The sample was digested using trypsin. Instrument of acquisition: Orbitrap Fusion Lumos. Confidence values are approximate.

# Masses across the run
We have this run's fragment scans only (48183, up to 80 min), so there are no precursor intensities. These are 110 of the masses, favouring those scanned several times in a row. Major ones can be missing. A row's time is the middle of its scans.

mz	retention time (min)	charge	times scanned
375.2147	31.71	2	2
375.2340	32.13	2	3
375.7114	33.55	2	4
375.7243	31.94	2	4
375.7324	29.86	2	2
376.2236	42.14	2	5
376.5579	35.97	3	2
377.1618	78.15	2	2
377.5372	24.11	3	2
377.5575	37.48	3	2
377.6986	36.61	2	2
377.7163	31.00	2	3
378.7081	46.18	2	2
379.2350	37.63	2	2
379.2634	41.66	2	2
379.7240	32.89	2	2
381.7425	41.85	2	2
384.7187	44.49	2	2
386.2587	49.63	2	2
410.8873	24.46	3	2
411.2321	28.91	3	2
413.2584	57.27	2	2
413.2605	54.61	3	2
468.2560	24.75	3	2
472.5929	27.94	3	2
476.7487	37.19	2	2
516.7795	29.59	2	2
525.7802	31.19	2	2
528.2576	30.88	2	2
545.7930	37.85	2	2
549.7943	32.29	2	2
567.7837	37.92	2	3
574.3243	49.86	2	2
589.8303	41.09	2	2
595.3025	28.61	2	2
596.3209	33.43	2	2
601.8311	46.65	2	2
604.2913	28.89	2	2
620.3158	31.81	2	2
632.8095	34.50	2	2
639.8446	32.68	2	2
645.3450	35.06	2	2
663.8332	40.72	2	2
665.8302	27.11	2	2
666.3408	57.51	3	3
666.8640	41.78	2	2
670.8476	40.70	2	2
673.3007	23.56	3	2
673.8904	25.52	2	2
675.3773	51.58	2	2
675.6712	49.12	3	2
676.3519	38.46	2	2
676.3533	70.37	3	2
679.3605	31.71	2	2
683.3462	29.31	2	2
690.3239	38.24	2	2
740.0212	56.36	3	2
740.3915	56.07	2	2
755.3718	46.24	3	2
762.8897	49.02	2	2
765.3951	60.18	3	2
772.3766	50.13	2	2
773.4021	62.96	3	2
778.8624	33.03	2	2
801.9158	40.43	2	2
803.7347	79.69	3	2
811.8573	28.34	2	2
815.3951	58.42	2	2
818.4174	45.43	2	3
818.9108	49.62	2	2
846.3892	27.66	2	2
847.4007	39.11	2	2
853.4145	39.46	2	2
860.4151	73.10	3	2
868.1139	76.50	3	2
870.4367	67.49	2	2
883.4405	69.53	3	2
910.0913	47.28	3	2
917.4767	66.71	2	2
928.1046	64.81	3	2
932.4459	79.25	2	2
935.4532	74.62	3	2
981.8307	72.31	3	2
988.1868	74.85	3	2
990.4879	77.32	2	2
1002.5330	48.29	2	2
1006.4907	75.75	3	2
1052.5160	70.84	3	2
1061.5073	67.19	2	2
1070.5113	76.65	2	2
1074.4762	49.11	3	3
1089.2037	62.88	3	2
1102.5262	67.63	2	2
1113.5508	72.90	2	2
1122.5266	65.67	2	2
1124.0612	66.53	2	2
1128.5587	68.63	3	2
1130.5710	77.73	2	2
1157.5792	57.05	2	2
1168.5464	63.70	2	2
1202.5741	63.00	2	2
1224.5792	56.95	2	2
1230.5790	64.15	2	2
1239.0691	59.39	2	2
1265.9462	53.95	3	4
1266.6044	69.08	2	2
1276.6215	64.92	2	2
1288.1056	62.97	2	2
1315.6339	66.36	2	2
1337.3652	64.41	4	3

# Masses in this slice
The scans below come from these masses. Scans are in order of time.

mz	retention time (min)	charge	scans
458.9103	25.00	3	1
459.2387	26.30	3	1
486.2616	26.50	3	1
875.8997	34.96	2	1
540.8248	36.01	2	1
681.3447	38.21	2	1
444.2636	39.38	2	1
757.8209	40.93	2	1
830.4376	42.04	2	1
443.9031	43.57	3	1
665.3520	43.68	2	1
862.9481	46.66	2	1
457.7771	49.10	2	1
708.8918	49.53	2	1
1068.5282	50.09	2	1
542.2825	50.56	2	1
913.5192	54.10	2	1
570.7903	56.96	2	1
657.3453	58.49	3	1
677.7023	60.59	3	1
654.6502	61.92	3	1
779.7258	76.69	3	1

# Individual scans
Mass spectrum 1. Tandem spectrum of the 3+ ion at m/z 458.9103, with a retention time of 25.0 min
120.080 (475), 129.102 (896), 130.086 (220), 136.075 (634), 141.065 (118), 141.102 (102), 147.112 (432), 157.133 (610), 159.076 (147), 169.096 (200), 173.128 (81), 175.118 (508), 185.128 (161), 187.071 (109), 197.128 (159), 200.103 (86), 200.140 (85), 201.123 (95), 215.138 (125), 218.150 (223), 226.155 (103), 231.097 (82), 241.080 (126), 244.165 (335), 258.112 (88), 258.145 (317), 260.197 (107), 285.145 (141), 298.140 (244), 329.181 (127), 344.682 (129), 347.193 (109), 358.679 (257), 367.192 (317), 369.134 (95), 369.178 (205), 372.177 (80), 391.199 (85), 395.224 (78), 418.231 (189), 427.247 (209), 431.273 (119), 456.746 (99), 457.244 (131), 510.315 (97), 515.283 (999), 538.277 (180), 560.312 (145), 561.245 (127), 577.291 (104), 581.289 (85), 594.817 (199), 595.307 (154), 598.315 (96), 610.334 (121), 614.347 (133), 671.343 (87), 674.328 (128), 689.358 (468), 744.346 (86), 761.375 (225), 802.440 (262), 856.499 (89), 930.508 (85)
Fragment ions:
y1	147.112
y2	218.150
y3	347.193
y4	418.231
y5	515.283
y5(2+)	258.145
y6	614.347
b5	598.315
b6	761.375
y1-H2O	129.102
y1-NH3	130.086
y2-H2O	200.140
y2-NH3	201.123
y3-H2O	329.181
b5-NH3	581.289
b6-NH3	744.346
internal-PAE	298.140
internal-PAEA	369.178
imm. F	120.080
imm. Y	136.075
First choice: KHANFYVPAEAK (99%)

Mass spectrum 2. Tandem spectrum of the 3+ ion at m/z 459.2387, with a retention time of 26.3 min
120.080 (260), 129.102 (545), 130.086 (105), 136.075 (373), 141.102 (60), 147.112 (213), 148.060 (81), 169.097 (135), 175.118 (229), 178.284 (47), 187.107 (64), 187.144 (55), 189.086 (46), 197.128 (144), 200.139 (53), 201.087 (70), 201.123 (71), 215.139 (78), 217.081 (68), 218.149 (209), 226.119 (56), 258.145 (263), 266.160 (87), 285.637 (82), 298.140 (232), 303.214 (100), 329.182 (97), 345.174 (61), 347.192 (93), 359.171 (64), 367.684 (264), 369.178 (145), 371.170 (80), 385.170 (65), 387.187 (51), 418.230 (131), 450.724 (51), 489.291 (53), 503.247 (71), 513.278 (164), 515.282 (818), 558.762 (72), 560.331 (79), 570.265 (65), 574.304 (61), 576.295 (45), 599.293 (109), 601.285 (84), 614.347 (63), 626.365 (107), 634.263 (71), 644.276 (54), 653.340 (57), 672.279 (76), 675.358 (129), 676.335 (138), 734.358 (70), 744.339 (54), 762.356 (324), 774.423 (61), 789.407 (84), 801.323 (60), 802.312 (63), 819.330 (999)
Relative to scan 1, the neutral mass is about 0.99 Da heavier. Shared peaks include that scan's y1, y2, y3, y4, y5, y5(2+) and y6. Moved by the same mass: scan 1's b5 to 599.293, b6 to 762.356.
Fragment ions:
y1	147.112
y2	218.149
y3	347.192
y4	418.230
y5	515.282
y5(2+)	258.145
y6	614.347
b2	266.160
b5	599.293
b6	762.356
y1-H2O	129.102
y1-NH3	130.086
y2-H2O	200.139
y2-NH3	201.123
y3-H2O	329.182
b6-H2O	744.339
a6	734.358
internal-PAE	298.140
internal-PAEA	369.178
imm. F	120.080
imm. Y	136.075
First choice: KHAN(+0.98)FYVPAEAK (95%)

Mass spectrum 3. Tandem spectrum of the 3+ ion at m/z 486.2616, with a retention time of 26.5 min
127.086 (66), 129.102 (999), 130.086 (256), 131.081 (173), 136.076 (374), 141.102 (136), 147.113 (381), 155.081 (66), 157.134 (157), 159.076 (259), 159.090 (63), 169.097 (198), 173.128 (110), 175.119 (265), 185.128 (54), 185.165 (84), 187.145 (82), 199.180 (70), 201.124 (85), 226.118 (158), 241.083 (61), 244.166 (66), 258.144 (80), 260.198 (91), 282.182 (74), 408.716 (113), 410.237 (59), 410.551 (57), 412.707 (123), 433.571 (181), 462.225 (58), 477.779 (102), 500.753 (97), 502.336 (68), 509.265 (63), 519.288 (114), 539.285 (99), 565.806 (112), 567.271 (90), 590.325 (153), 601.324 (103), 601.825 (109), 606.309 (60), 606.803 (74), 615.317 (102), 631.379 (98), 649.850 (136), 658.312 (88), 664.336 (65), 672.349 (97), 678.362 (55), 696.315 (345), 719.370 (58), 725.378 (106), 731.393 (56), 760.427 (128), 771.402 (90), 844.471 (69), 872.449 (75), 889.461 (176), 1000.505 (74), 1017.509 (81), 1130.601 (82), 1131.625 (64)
Fragment ions:
y1	147.113
y2	260.198
y4	502.336
y5	631.379
y6	760.427
y7	889.461
y8	1017.509
y8(2+)	509.265
y9	1130.601
y9(2+)	565.806
y10(2+)	601.324
y11(2+)	649.850
y11(3+)	433.571
y12(2+)	678.362
b2	159.076
y1-H2O	129.102
y1-NH3	130.086
y8-NH3	1000.505
y8-NH3(2+)	500.753
a2	131.081
internal-GPA	226.118
internal-PAL	282.182
internal-PALQ	410.237
internal-PALQE	539.285
y10(2+) M+1	601.825
First choice: TGPALQEEENKIK (99%)

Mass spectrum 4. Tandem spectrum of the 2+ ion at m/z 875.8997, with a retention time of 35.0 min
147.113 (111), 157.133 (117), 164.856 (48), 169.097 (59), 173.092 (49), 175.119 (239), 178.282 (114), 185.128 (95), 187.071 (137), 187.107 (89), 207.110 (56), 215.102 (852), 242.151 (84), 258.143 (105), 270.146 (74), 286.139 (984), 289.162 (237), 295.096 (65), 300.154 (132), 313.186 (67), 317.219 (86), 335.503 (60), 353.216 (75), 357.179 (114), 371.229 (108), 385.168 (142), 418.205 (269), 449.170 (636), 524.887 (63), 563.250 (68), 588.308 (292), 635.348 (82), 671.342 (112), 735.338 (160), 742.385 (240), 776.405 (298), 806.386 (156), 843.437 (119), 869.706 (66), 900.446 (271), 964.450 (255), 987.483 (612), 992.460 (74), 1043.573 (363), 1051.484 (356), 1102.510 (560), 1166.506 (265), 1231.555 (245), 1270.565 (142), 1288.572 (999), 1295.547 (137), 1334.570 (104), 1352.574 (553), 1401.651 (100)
Fragment ions:
y1	175.119
y2	289.162
y5	588.308
y6	735.338
y7	806.386
y9	964.450
y10	1051.484
y11	1166.506
y12	1295.547
y13	1352.574
b2	215.102
b3	286.139
y6-CH4SO	671.342
y7-CH4SO	742.385
y9-CH4SO	900.446
y10-CH4SO	987.483
y11-CH4SO	1102.510
y12-CH4SO	1231.555
y13-CH4SO	1288.572
y13-H2O	1334.570
y14-CH4SO	1401.651
a2	187.107
a3	258.143
internal-AL-CO	157.133
internal-TA	173.092
internal-AL	185.128
internal-DA	187.071
internal-ALG	242.151
internal-DAL	300.154
internal-VE(+14.02)N	357.179
First choice: VDALGEDSGTAM(+15.99)GVE(+14.02)NR (55%)

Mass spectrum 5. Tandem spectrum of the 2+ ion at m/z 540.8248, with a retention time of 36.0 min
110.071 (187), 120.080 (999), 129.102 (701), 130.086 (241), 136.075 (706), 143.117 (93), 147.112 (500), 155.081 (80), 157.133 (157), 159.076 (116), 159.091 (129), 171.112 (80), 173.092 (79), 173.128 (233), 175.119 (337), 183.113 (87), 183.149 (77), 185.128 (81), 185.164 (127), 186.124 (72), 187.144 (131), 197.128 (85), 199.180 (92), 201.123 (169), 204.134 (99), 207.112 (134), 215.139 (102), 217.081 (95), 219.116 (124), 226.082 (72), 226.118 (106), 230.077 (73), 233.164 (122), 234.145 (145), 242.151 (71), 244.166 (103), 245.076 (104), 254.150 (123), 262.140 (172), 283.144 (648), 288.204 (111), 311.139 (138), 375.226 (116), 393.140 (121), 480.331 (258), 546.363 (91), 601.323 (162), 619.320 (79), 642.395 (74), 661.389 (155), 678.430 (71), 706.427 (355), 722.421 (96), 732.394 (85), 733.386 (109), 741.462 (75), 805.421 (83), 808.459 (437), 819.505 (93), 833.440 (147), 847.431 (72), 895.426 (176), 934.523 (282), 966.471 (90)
Fragment ions:
y1	147.112
y2	262.140
y3	375.226
y5	601.323
b4	480.331
b6	706.427
b7	819.505
b8	934.523
y1-H2O	129.102
y1-NH3	130.086
a6	678.430
First choice: RIPLPELDK (65%)

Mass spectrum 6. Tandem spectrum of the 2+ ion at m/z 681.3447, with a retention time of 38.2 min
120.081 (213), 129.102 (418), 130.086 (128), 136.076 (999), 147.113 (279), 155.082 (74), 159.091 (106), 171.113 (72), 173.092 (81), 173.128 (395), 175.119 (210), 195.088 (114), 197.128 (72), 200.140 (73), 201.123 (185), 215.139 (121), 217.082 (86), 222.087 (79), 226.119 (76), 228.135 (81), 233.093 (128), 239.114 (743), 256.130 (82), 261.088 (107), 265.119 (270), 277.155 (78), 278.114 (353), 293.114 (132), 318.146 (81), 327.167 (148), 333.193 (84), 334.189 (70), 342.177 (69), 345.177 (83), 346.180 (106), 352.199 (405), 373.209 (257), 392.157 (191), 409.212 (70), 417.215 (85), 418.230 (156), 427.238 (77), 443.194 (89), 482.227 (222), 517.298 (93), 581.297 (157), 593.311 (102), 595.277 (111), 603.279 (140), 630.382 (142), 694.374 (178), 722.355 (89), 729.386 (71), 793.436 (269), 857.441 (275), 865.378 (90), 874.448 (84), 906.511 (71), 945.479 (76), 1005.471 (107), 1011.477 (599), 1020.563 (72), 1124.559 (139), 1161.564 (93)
Fragment ions:
y1	147.113
y4	482.227
y5	581.297
y6	694.374
y7	857.441
b2	278.114
b3	392.157
y1-H2O	129.102
y1-NH3	130.086
y4-CH4SO	418.230
y5-CH4SO	517.298
y6-CH4SO	630.382
b2-NH3	261.088
internal-NNL	342.177
imm. Y	136.076
First choice: YNNLYLVSM(+15.99)TK (99%)

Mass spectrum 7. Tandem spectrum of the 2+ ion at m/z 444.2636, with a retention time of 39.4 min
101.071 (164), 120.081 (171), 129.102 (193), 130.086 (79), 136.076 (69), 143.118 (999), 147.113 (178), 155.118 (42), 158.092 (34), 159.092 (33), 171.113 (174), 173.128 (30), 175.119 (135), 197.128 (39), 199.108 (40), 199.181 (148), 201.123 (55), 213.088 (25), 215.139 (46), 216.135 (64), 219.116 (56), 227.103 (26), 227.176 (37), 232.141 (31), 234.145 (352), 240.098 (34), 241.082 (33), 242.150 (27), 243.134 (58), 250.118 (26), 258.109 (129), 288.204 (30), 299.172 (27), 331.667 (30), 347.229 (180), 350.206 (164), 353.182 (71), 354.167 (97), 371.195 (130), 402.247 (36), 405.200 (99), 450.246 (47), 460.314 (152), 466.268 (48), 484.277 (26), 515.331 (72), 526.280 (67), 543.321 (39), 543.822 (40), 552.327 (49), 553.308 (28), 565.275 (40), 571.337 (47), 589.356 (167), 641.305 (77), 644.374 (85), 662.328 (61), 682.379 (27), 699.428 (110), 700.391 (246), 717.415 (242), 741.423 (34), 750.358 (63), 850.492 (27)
Fragment ions:
y1	147.113
y2	234.145
y3	347.229
y4	460.314
y5	589.356
y6	717.415
b2	171.113
b3	299.172
y1-H2O	129.102
y1-NH3	130.086
y2-H2O	216.135
y6-NH3	700.391
y6-H2O(2+)	350.206
a2	143.118
internal-LS-CO	173.128
internal-LL-CO	199.181
internal-LS	201.123
internal-EL-CO	215.139
internal-LL	227.176
internal-QE-H2O	240.098
internal-LQ	242.150
internal-EL	243.134
internal-QE	258.109
internal-LQE-H2O	353.182
internal-LQE	371.195
internal-LQEL	484.277
imm. Q	101.071
First choice: GLQELLSK (95%)

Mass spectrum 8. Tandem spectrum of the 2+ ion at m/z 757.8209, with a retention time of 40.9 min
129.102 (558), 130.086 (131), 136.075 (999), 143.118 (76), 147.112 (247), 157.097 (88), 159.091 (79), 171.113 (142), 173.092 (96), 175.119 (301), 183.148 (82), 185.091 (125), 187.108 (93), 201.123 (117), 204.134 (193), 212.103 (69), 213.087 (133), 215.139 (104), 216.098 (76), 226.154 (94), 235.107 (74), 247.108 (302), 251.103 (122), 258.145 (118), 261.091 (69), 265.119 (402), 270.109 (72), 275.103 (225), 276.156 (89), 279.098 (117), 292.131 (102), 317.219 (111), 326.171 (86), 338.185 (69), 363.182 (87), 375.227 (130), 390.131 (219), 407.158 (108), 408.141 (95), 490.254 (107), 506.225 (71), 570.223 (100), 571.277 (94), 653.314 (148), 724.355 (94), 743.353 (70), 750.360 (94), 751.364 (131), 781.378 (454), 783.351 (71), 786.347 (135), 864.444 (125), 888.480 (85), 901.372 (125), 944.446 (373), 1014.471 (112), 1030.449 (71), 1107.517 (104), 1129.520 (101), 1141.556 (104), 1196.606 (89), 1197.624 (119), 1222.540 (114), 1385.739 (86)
Fragment ions:
y2	276.156
y3	375.227
y4	490.254
y5	653.314
y6	724.355
y7	781.378
y8	944.446
y9	1107.517
y10	1222.540
b3	408.141
y2-H2O	258.145
b2-H2O	275.103
b3-H2O	390.131
a2	265.119
internal-YGA	292.131
internal-GAYD	407.158
imm. Y	136.075
First choice: EYDYYGAYDVKE (99%)

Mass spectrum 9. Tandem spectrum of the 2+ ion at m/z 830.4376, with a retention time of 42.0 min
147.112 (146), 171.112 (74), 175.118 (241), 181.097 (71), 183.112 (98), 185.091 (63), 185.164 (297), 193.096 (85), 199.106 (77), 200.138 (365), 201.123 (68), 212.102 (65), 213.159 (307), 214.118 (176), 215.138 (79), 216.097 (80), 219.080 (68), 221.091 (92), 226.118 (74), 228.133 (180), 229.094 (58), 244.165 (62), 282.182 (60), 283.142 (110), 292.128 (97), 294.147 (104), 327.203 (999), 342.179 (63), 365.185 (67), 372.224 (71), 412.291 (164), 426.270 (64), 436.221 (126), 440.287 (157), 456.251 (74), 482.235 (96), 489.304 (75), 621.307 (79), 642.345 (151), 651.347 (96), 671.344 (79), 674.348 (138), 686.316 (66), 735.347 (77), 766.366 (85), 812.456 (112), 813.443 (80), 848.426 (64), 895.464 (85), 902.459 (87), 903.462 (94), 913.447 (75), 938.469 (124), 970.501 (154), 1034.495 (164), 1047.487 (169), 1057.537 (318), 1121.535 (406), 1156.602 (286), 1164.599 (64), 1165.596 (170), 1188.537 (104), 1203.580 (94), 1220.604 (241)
Fragment ions:
y1	147.112
y2	294.147
y3	365.185
y4	436.221
y6	621.307
y7	735.347
y8	848.426
y10	1034.495
y11	1121.535
y12	1220.604
b2	213.159
b3	327.203
b4	440.287
b8	812.456
y4-CH4SO	372.224
y7-CH4SO	671.344
y10-CH4SO	970.501
y12-CH4SO	1156.602
y12-NH3	1203.580
a2	185.164
a4	412.291
internal-AAA	214.118
internal-LNN	342.179
internal-VNIV	426.270
First choice: IVNIVSGELNNAAAM(+15.99)K (99%)

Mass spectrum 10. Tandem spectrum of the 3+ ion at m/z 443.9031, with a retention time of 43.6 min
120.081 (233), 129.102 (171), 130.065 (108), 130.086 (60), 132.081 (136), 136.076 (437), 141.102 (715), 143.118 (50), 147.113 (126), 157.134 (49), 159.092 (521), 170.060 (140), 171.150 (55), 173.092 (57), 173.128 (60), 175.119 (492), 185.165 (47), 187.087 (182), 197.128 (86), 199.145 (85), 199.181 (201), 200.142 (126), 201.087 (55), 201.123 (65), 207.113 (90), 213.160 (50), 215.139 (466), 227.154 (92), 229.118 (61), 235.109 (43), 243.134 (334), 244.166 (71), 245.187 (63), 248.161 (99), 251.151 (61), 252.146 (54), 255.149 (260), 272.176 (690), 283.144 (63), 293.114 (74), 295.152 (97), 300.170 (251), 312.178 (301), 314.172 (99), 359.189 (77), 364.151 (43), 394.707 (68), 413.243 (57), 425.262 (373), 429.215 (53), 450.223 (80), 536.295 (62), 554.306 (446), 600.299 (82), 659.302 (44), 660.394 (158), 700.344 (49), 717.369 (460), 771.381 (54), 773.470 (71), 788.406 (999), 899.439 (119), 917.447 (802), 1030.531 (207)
Fragment ions:
y1	175.119
y2	312.178
y3	425.262
y4	554.306
y5	717.369
y5(2+)	359.189
y6	788.406
y6(2+)	394.707
y7	917.447
y8	1030.531
b2	300.170
y2-NH3	295.152
y4-H2O	536.295
y5-NH3	700.344
y6-NH3	771.381
y7-H2O	899.439
y7-H2O(2+)	450.223
y9-NH3(2+)	600.299
a2	272.176
internal-EA-CO	173.092
internal-EA	201.087
internal-AY-CO	207.113
internal-LE-CO	215.139
internal-AY	235.109
internal-LE	243.134
internal-IH	251.151
internal-YE	293.114
internal-LEA	314.172
internal-EAY	364.151
internal-WLE	429.215
imm. Y	136.076
imm. W	159.092
First choice: IWLEAYEIHR (95%)

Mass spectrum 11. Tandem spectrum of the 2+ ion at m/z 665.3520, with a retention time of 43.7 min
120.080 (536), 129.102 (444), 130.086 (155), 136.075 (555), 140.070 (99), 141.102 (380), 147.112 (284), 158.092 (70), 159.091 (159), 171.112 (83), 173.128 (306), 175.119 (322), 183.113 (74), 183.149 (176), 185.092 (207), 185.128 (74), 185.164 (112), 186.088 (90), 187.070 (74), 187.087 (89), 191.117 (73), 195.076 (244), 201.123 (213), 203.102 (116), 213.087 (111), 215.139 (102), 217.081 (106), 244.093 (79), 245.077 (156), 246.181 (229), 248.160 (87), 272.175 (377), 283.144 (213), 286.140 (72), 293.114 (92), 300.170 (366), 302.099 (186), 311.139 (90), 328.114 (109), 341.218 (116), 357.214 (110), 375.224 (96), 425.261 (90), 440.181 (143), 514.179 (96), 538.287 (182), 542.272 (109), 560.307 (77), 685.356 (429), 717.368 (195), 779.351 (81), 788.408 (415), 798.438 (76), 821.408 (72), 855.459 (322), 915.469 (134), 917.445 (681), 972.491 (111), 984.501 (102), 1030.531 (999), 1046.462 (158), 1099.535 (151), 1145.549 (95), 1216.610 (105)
Same neutral mass as scan 10, in a different charge state and at about the same time. Shared peaks include scan 10's b2, y1, y3, y5, y6, y7 and y8.
Fragment ions:
y1	175.119
y3	425.261
y5	717.368
y6	788.408
y7	917.445
y8	1030.531
y9	1216.610
b2	300.170
y1-NH3	158.092
a2	272.175
imm. Y	136.075
imm. W	159.091
First choice: IWLEAYEIHR (99%)

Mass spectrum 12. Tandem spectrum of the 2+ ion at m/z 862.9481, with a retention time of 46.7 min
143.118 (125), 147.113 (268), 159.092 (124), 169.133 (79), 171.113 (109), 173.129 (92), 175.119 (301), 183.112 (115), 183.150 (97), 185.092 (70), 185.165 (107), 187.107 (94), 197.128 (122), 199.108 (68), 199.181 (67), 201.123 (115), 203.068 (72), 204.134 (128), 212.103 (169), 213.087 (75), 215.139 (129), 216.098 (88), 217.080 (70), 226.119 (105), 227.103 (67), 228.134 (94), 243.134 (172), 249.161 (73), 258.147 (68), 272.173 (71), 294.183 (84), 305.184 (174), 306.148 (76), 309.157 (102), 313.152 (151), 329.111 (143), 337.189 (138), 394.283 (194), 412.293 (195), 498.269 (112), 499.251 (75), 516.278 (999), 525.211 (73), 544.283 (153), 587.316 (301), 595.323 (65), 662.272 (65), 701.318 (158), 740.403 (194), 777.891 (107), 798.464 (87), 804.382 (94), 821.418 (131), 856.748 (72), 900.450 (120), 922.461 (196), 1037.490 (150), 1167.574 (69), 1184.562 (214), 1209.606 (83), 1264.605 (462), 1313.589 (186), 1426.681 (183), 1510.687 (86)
Fragment ions:
y1	147.113
y2	204.134
y3	305.184
y5	516.278
y6	587.316
y8	821.418
y9	922.461
y10	1037.490
y11	1184.562
y12	1313.589
y13	1426.681
y14(2+)	777.891
b2	171.113
b4	412.293
b11	1209.606
y2-NH3	187.107
y5-H2O	498.269
y5-NH3	499.251
y8-NH3	804.382
b4-H2O	394.283
a2	143.118
internal-PN	212.103
internal-LE-CO	215.139
internal-NT	216.098
internal-DT	217.080
internal-LE	243.134
internal-SFA	306.148
internal-PNT	313.152
First choice: GLKLEFDTSFAPNTGK (99%)

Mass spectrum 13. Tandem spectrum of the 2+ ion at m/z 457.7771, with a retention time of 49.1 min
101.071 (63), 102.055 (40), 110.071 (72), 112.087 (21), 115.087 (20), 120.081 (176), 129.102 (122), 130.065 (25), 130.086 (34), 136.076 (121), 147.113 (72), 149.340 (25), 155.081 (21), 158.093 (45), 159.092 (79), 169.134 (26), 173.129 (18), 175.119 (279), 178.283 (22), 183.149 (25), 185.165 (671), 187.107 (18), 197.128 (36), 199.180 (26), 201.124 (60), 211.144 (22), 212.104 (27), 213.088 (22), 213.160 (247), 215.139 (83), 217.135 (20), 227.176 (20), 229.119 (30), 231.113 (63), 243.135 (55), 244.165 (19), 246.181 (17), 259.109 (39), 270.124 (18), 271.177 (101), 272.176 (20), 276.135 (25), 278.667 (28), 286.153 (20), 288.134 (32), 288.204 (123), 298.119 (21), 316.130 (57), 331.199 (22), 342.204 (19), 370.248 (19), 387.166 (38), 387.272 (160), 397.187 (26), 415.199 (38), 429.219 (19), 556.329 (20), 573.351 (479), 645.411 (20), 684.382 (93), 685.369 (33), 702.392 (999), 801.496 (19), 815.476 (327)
Fragment ions:
y1	175.119
y2	288.204
y3	387.272
y4	573.351
y5	702.392
y6	815.476
b2	213.160
b3	342.204
y1-NH3	158.093
y2-NH3	271.177
y3-NH3	370.248
y4-NH3	556.329
y4-NH3(2+)	278.667
y5-H2O	684.382
y5-NH3	685.369
a2	185.165
internal-LE-CO	215.139
internal-LE	243.135
internal-WV	286.153
internal-EW-CO	288.134
internal-EW-H2O	298.119
internal-EW	316.130
internal-EWV-H2O	397.187
internal-EWV	415.199
imm. E	102.055
imm. R-NH3	112.087
imm. W	159.092
First choice: VLEWVLR (95%)

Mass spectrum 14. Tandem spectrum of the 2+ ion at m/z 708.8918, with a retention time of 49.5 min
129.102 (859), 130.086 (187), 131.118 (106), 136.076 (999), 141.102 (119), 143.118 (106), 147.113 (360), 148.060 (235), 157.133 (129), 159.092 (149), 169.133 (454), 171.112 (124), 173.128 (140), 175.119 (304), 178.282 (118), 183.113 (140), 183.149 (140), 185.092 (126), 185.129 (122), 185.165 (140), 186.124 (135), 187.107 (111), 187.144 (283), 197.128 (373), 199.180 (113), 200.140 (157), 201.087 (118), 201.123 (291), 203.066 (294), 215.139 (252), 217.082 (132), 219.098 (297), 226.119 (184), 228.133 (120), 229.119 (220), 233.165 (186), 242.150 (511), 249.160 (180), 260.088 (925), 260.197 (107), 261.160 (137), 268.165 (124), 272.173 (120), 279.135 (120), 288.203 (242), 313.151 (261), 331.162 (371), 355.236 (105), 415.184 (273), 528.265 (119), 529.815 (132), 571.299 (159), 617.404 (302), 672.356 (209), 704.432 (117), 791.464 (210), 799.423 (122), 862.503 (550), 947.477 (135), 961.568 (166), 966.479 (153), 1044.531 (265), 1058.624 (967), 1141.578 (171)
Fragment ions: -
First choice: none found

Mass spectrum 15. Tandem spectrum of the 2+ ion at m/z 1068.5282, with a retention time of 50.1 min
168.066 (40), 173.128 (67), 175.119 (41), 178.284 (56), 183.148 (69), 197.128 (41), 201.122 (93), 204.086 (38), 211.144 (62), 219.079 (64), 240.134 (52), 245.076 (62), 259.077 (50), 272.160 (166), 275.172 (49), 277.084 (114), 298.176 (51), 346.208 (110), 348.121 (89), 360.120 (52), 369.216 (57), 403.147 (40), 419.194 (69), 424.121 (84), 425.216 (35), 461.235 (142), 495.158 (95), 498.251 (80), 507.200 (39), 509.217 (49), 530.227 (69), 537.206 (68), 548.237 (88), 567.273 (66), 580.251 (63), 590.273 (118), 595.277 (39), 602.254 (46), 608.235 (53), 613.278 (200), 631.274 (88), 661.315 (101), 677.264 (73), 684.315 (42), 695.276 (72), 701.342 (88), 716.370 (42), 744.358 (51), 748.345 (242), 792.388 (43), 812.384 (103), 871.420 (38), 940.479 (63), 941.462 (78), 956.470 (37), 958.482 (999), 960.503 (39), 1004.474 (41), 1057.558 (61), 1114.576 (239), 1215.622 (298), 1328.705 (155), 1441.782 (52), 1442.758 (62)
Fragment ions:
y2	275.172
y3	346.208
y4	461.235
y5	590.273
y6	661.315
y7	748.345
y9	958.482
b2	201.122
b3	272.160
b4	419.194
b5	548.237
y9-H2O	940.479
y9-NH3	941.462
b5-H2O	530.227
a2	173.128
internal-PI-CO	183.148
internal-PI	211.144
internal-AM(+15.99)	219.079
internal-ED	245.076
internal-M(+15.99)E	277.084
internal-PIS	298.176
internal-AM(+15.99)E	348.121
internal-SAED	403.147
internal-PISAE	498.251
internal-PISAED	613.278
First choice: SLAM(+15.99)EMILTGDPISAEDAQK (90%)

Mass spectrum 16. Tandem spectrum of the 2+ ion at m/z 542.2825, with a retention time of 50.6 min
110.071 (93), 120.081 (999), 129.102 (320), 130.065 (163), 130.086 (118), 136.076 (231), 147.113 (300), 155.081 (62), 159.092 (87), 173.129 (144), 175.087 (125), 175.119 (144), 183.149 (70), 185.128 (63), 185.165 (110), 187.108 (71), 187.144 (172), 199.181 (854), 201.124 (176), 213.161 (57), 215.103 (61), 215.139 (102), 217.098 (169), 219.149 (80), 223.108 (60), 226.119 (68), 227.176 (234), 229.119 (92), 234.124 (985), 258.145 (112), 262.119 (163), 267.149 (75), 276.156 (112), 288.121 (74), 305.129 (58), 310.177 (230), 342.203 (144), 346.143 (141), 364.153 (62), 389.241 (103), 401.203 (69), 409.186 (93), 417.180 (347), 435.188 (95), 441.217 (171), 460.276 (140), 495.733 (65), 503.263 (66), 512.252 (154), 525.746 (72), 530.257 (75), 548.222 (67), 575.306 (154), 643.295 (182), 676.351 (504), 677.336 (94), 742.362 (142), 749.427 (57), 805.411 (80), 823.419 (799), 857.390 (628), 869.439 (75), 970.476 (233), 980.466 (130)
Fragment ions:
y1	147.113
y2	310.177
y3	441.217
y4	512.252
y5	643.295
y6	742.362
y7	857.390
y8	970.476
b2	227.176
b3	342.203
y1-H2O	129.102
y1-NH3	130.086
a2	199.181
internal-DVM	346.143
internal-DVMA	417.180
imm. Y	136.076
First choice: LLDVMAMYK (99%)

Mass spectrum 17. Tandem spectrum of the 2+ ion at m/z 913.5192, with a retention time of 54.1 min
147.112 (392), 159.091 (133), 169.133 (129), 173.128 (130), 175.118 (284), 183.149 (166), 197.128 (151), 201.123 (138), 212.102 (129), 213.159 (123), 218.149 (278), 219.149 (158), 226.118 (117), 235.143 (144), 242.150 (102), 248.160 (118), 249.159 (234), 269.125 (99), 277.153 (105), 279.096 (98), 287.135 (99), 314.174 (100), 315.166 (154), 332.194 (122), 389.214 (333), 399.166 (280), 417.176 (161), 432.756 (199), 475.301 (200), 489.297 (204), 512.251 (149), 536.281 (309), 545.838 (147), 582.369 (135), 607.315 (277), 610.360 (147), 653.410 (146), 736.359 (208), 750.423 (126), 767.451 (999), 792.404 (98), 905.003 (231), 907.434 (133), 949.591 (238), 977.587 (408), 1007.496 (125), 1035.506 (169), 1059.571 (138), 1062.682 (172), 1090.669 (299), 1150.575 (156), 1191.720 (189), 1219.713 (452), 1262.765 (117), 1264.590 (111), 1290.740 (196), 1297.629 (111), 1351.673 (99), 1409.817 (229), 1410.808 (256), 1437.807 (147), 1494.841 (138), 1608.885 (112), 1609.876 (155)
Fragment ions:
y1	147.112
y2	218.149
y3	332.194
y4	389.214
y5	536.281
y6	607.315
y7	736.359
y10	1059.571
b5	582.369
b6	653.410
b7	767.451
b8(2+)	432.756
b9	977.587
b9(2+)	489.297
b10	1090.669
b10(2+)	545.838
b11	1219.713
b11(2+)	610.360
b12	1290.740
b13	1437.807
b14	1494.841
b15	1608.885
y2-NH3	201.123
y3-NH3	315.166
b7-NH3	750.423
a9	949.591
a10	1062.682
a11	1191.720
a13	1409.817
prec-NH3(2+)	905.003
internal-NP	212.102
internal-QL	242.150
b15 M+1	1609.876
First choice: RQLLAANPILEAFGNAK (99%)

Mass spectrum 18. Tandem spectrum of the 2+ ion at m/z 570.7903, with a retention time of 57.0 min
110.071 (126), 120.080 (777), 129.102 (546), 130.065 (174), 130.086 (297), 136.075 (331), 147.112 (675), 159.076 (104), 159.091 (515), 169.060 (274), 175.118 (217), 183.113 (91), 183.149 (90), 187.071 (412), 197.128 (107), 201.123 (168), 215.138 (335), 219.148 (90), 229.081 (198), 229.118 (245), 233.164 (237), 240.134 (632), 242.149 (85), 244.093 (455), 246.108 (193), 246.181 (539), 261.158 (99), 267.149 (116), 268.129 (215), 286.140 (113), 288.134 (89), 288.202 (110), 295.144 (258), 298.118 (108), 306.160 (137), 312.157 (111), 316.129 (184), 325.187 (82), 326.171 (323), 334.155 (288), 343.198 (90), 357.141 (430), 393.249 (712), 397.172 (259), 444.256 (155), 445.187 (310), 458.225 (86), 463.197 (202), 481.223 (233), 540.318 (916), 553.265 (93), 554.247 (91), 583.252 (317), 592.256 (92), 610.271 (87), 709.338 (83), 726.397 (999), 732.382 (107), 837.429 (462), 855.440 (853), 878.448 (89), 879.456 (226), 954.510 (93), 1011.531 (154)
Fragment ions: -
First choice: no peptide assigned

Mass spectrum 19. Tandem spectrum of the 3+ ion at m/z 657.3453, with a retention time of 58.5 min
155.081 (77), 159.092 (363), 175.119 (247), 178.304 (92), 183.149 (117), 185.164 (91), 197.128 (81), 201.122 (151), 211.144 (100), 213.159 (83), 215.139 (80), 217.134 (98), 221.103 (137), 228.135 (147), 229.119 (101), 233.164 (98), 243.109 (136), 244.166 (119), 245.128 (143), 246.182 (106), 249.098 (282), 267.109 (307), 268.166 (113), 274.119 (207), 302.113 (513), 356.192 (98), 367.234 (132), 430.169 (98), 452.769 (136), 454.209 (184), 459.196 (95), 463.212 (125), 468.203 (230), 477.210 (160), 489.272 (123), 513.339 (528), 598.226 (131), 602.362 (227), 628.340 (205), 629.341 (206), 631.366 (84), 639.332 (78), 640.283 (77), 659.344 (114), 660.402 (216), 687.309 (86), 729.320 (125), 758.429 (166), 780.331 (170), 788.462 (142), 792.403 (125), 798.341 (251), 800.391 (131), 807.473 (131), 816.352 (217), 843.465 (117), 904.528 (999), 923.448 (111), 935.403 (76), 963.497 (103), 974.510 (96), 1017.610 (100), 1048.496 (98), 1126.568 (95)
Fragment ions:
y2	246.182
y5	513.339
y6	660.402
y7	807.473
y8	904.528
y8(2+)	452.769
y9	1017.610
b2	267.109
b3	430.169
b6	729.320
b7	816.352
b8(2+)	477.210
y15-H2O(2+)	843.465
b2-H2O	249.098
b5-H2O	598.226
b7-H2O	798.341
b8-H2O	935.403
b8-H2O(2+)	468.203
b9-H2O	1048.496
internal-PG	155.081
internal-LP-CO	183.149
internal-LV-CO	185.164
internal-LS	201.122
internal-LP	211.144
internal-LV	213.159
internal-PF-CO	217.134
internal-DL	229.119
internal-PF	245.128
internal-PGL	268.166
internal-PGLV	367.234
First choice: EHYADLSHLPFFPGLVK (99%)

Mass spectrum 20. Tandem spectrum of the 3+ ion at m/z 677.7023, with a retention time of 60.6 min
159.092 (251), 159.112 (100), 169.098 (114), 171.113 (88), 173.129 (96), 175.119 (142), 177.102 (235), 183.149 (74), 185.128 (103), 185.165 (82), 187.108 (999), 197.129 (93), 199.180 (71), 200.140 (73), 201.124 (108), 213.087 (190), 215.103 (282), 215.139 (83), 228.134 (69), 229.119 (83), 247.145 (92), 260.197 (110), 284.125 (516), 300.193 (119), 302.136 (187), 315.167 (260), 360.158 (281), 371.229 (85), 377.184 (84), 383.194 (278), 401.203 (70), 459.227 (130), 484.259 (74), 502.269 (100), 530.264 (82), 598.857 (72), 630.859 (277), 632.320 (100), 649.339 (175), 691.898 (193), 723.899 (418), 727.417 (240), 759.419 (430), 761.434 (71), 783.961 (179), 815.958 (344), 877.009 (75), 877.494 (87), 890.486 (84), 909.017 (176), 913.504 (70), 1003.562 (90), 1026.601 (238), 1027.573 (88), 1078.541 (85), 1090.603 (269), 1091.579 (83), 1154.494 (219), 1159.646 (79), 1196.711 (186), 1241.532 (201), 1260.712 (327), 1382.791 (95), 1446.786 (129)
Fragment ions:
y2	260.197
y6	761.434
y7	890.486
y8	1003.562
y9	1090.603
y11	1260.712
y11(2+)	630.859
y12	1446.786
y12(2+)	723.899
y13(2+)	759.419
y14(2+)	815.958
y16(2+)	909.017
b2	215.103
b3	302.136
b4	401.203
y9-CH4SO	1026.601
y11-CH4SO	1196.711
y11-CH4SO(2+)	598.857
y12-CH4SO	1382.791
y12-CH4SO(2+)	691.898
y13-CH4SO(2+)	727.417
y14-CH4SO(2+)	783.961
y16-CH4SO(2+)	877.009
b3-H2O	284.125
b4-H2O	383.194
a2	187.108
internal-GL	171.113
internal-LS-CO	173.129
internal-IA	185.128
internal-LS	201.124
internal-SVI	300.193
internal-SVIA	371.229
internal-PTM(+15.99)I	459.227
imm. W	159.092
First choice: DVSVIAWGLSLERPTM(+15.99)IK (99%)

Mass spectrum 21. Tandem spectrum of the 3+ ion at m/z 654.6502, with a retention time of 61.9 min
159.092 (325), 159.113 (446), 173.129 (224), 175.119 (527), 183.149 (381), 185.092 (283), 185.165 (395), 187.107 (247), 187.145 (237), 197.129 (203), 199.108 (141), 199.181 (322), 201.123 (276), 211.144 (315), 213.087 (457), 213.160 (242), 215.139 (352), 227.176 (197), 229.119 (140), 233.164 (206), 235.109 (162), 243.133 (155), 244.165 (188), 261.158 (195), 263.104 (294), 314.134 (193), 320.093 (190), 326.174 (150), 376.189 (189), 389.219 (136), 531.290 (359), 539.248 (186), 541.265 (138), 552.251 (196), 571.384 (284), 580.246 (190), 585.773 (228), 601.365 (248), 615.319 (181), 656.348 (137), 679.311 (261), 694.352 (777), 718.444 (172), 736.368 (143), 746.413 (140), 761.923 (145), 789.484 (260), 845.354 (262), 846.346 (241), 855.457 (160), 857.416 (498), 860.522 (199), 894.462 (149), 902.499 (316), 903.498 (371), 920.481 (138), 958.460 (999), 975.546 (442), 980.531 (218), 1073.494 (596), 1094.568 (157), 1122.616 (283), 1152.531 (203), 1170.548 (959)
Fragment ions:
y1	175.119
y4	531.290
y5	694.352
y6	857.416
y7	958.460
y8	1073.494
y9	1170.548
y9(2+)	585.773
b3	320.093
b5	580.246
b6	679.311
y9-H2O	1152.531
a5	552.251
internal-PDT	314.134
internal-IPD	326.174
internal-DFL	376.189
First choice: GM(+15.99)DFLVIPDTYYENLR (99%)

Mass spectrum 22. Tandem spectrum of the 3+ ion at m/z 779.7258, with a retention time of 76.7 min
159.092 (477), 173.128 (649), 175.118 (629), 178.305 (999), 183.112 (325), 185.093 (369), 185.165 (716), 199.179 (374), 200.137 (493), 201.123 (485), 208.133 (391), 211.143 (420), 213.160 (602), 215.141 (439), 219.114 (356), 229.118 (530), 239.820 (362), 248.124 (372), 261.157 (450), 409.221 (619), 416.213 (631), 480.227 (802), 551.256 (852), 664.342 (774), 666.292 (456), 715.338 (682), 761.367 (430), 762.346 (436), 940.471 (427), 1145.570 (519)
Fragment ions: -
First choice: none found

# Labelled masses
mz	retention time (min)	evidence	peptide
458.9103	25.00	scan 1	KHANFYVPAEAK
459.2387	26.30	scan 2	KHAN(+0.98)FYVPAEAK
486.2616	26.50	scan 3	TGPALQEEENKIK
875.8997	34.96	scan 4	VDALGEDSGTAM(+15.99)GVE(+14.02)NR (uncertain)
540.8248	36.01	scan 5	RIPLPELDK (uncertain)
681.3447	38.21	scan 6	YNNLYLVSM(+15.99)TK
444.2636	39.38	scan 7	GLQELLSK
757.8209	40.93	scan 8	EYDYYGAYDVKE
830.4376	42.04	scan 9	IVNIVSGELNNAAAM(+15.99)K
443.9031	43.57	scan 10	IWLEAYEIHR
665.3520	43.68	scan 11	IWLEAYEIHR
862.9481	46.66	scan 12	GLKLEFDTSFAPNTGK
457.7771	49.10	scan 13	VLEWVLR
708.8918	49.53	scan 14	unlabelled
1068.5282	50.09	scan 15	SLAM(+15.99)EMILTGDPISAEDAQK
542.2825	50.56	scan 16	LLDVMAMYK
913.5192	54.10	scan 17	RQLLAANPILEAFGNAK
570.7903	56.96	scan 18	unlabelled
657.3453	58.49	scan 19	EHYADLSHLPFFPGLVK
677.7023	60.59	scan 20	DVSVIAWGLSLERPTM(+15.99)IK
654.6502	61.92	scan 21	GM(+15.99)DFLVIPDTYYENLR
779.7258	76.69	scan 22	unlabelled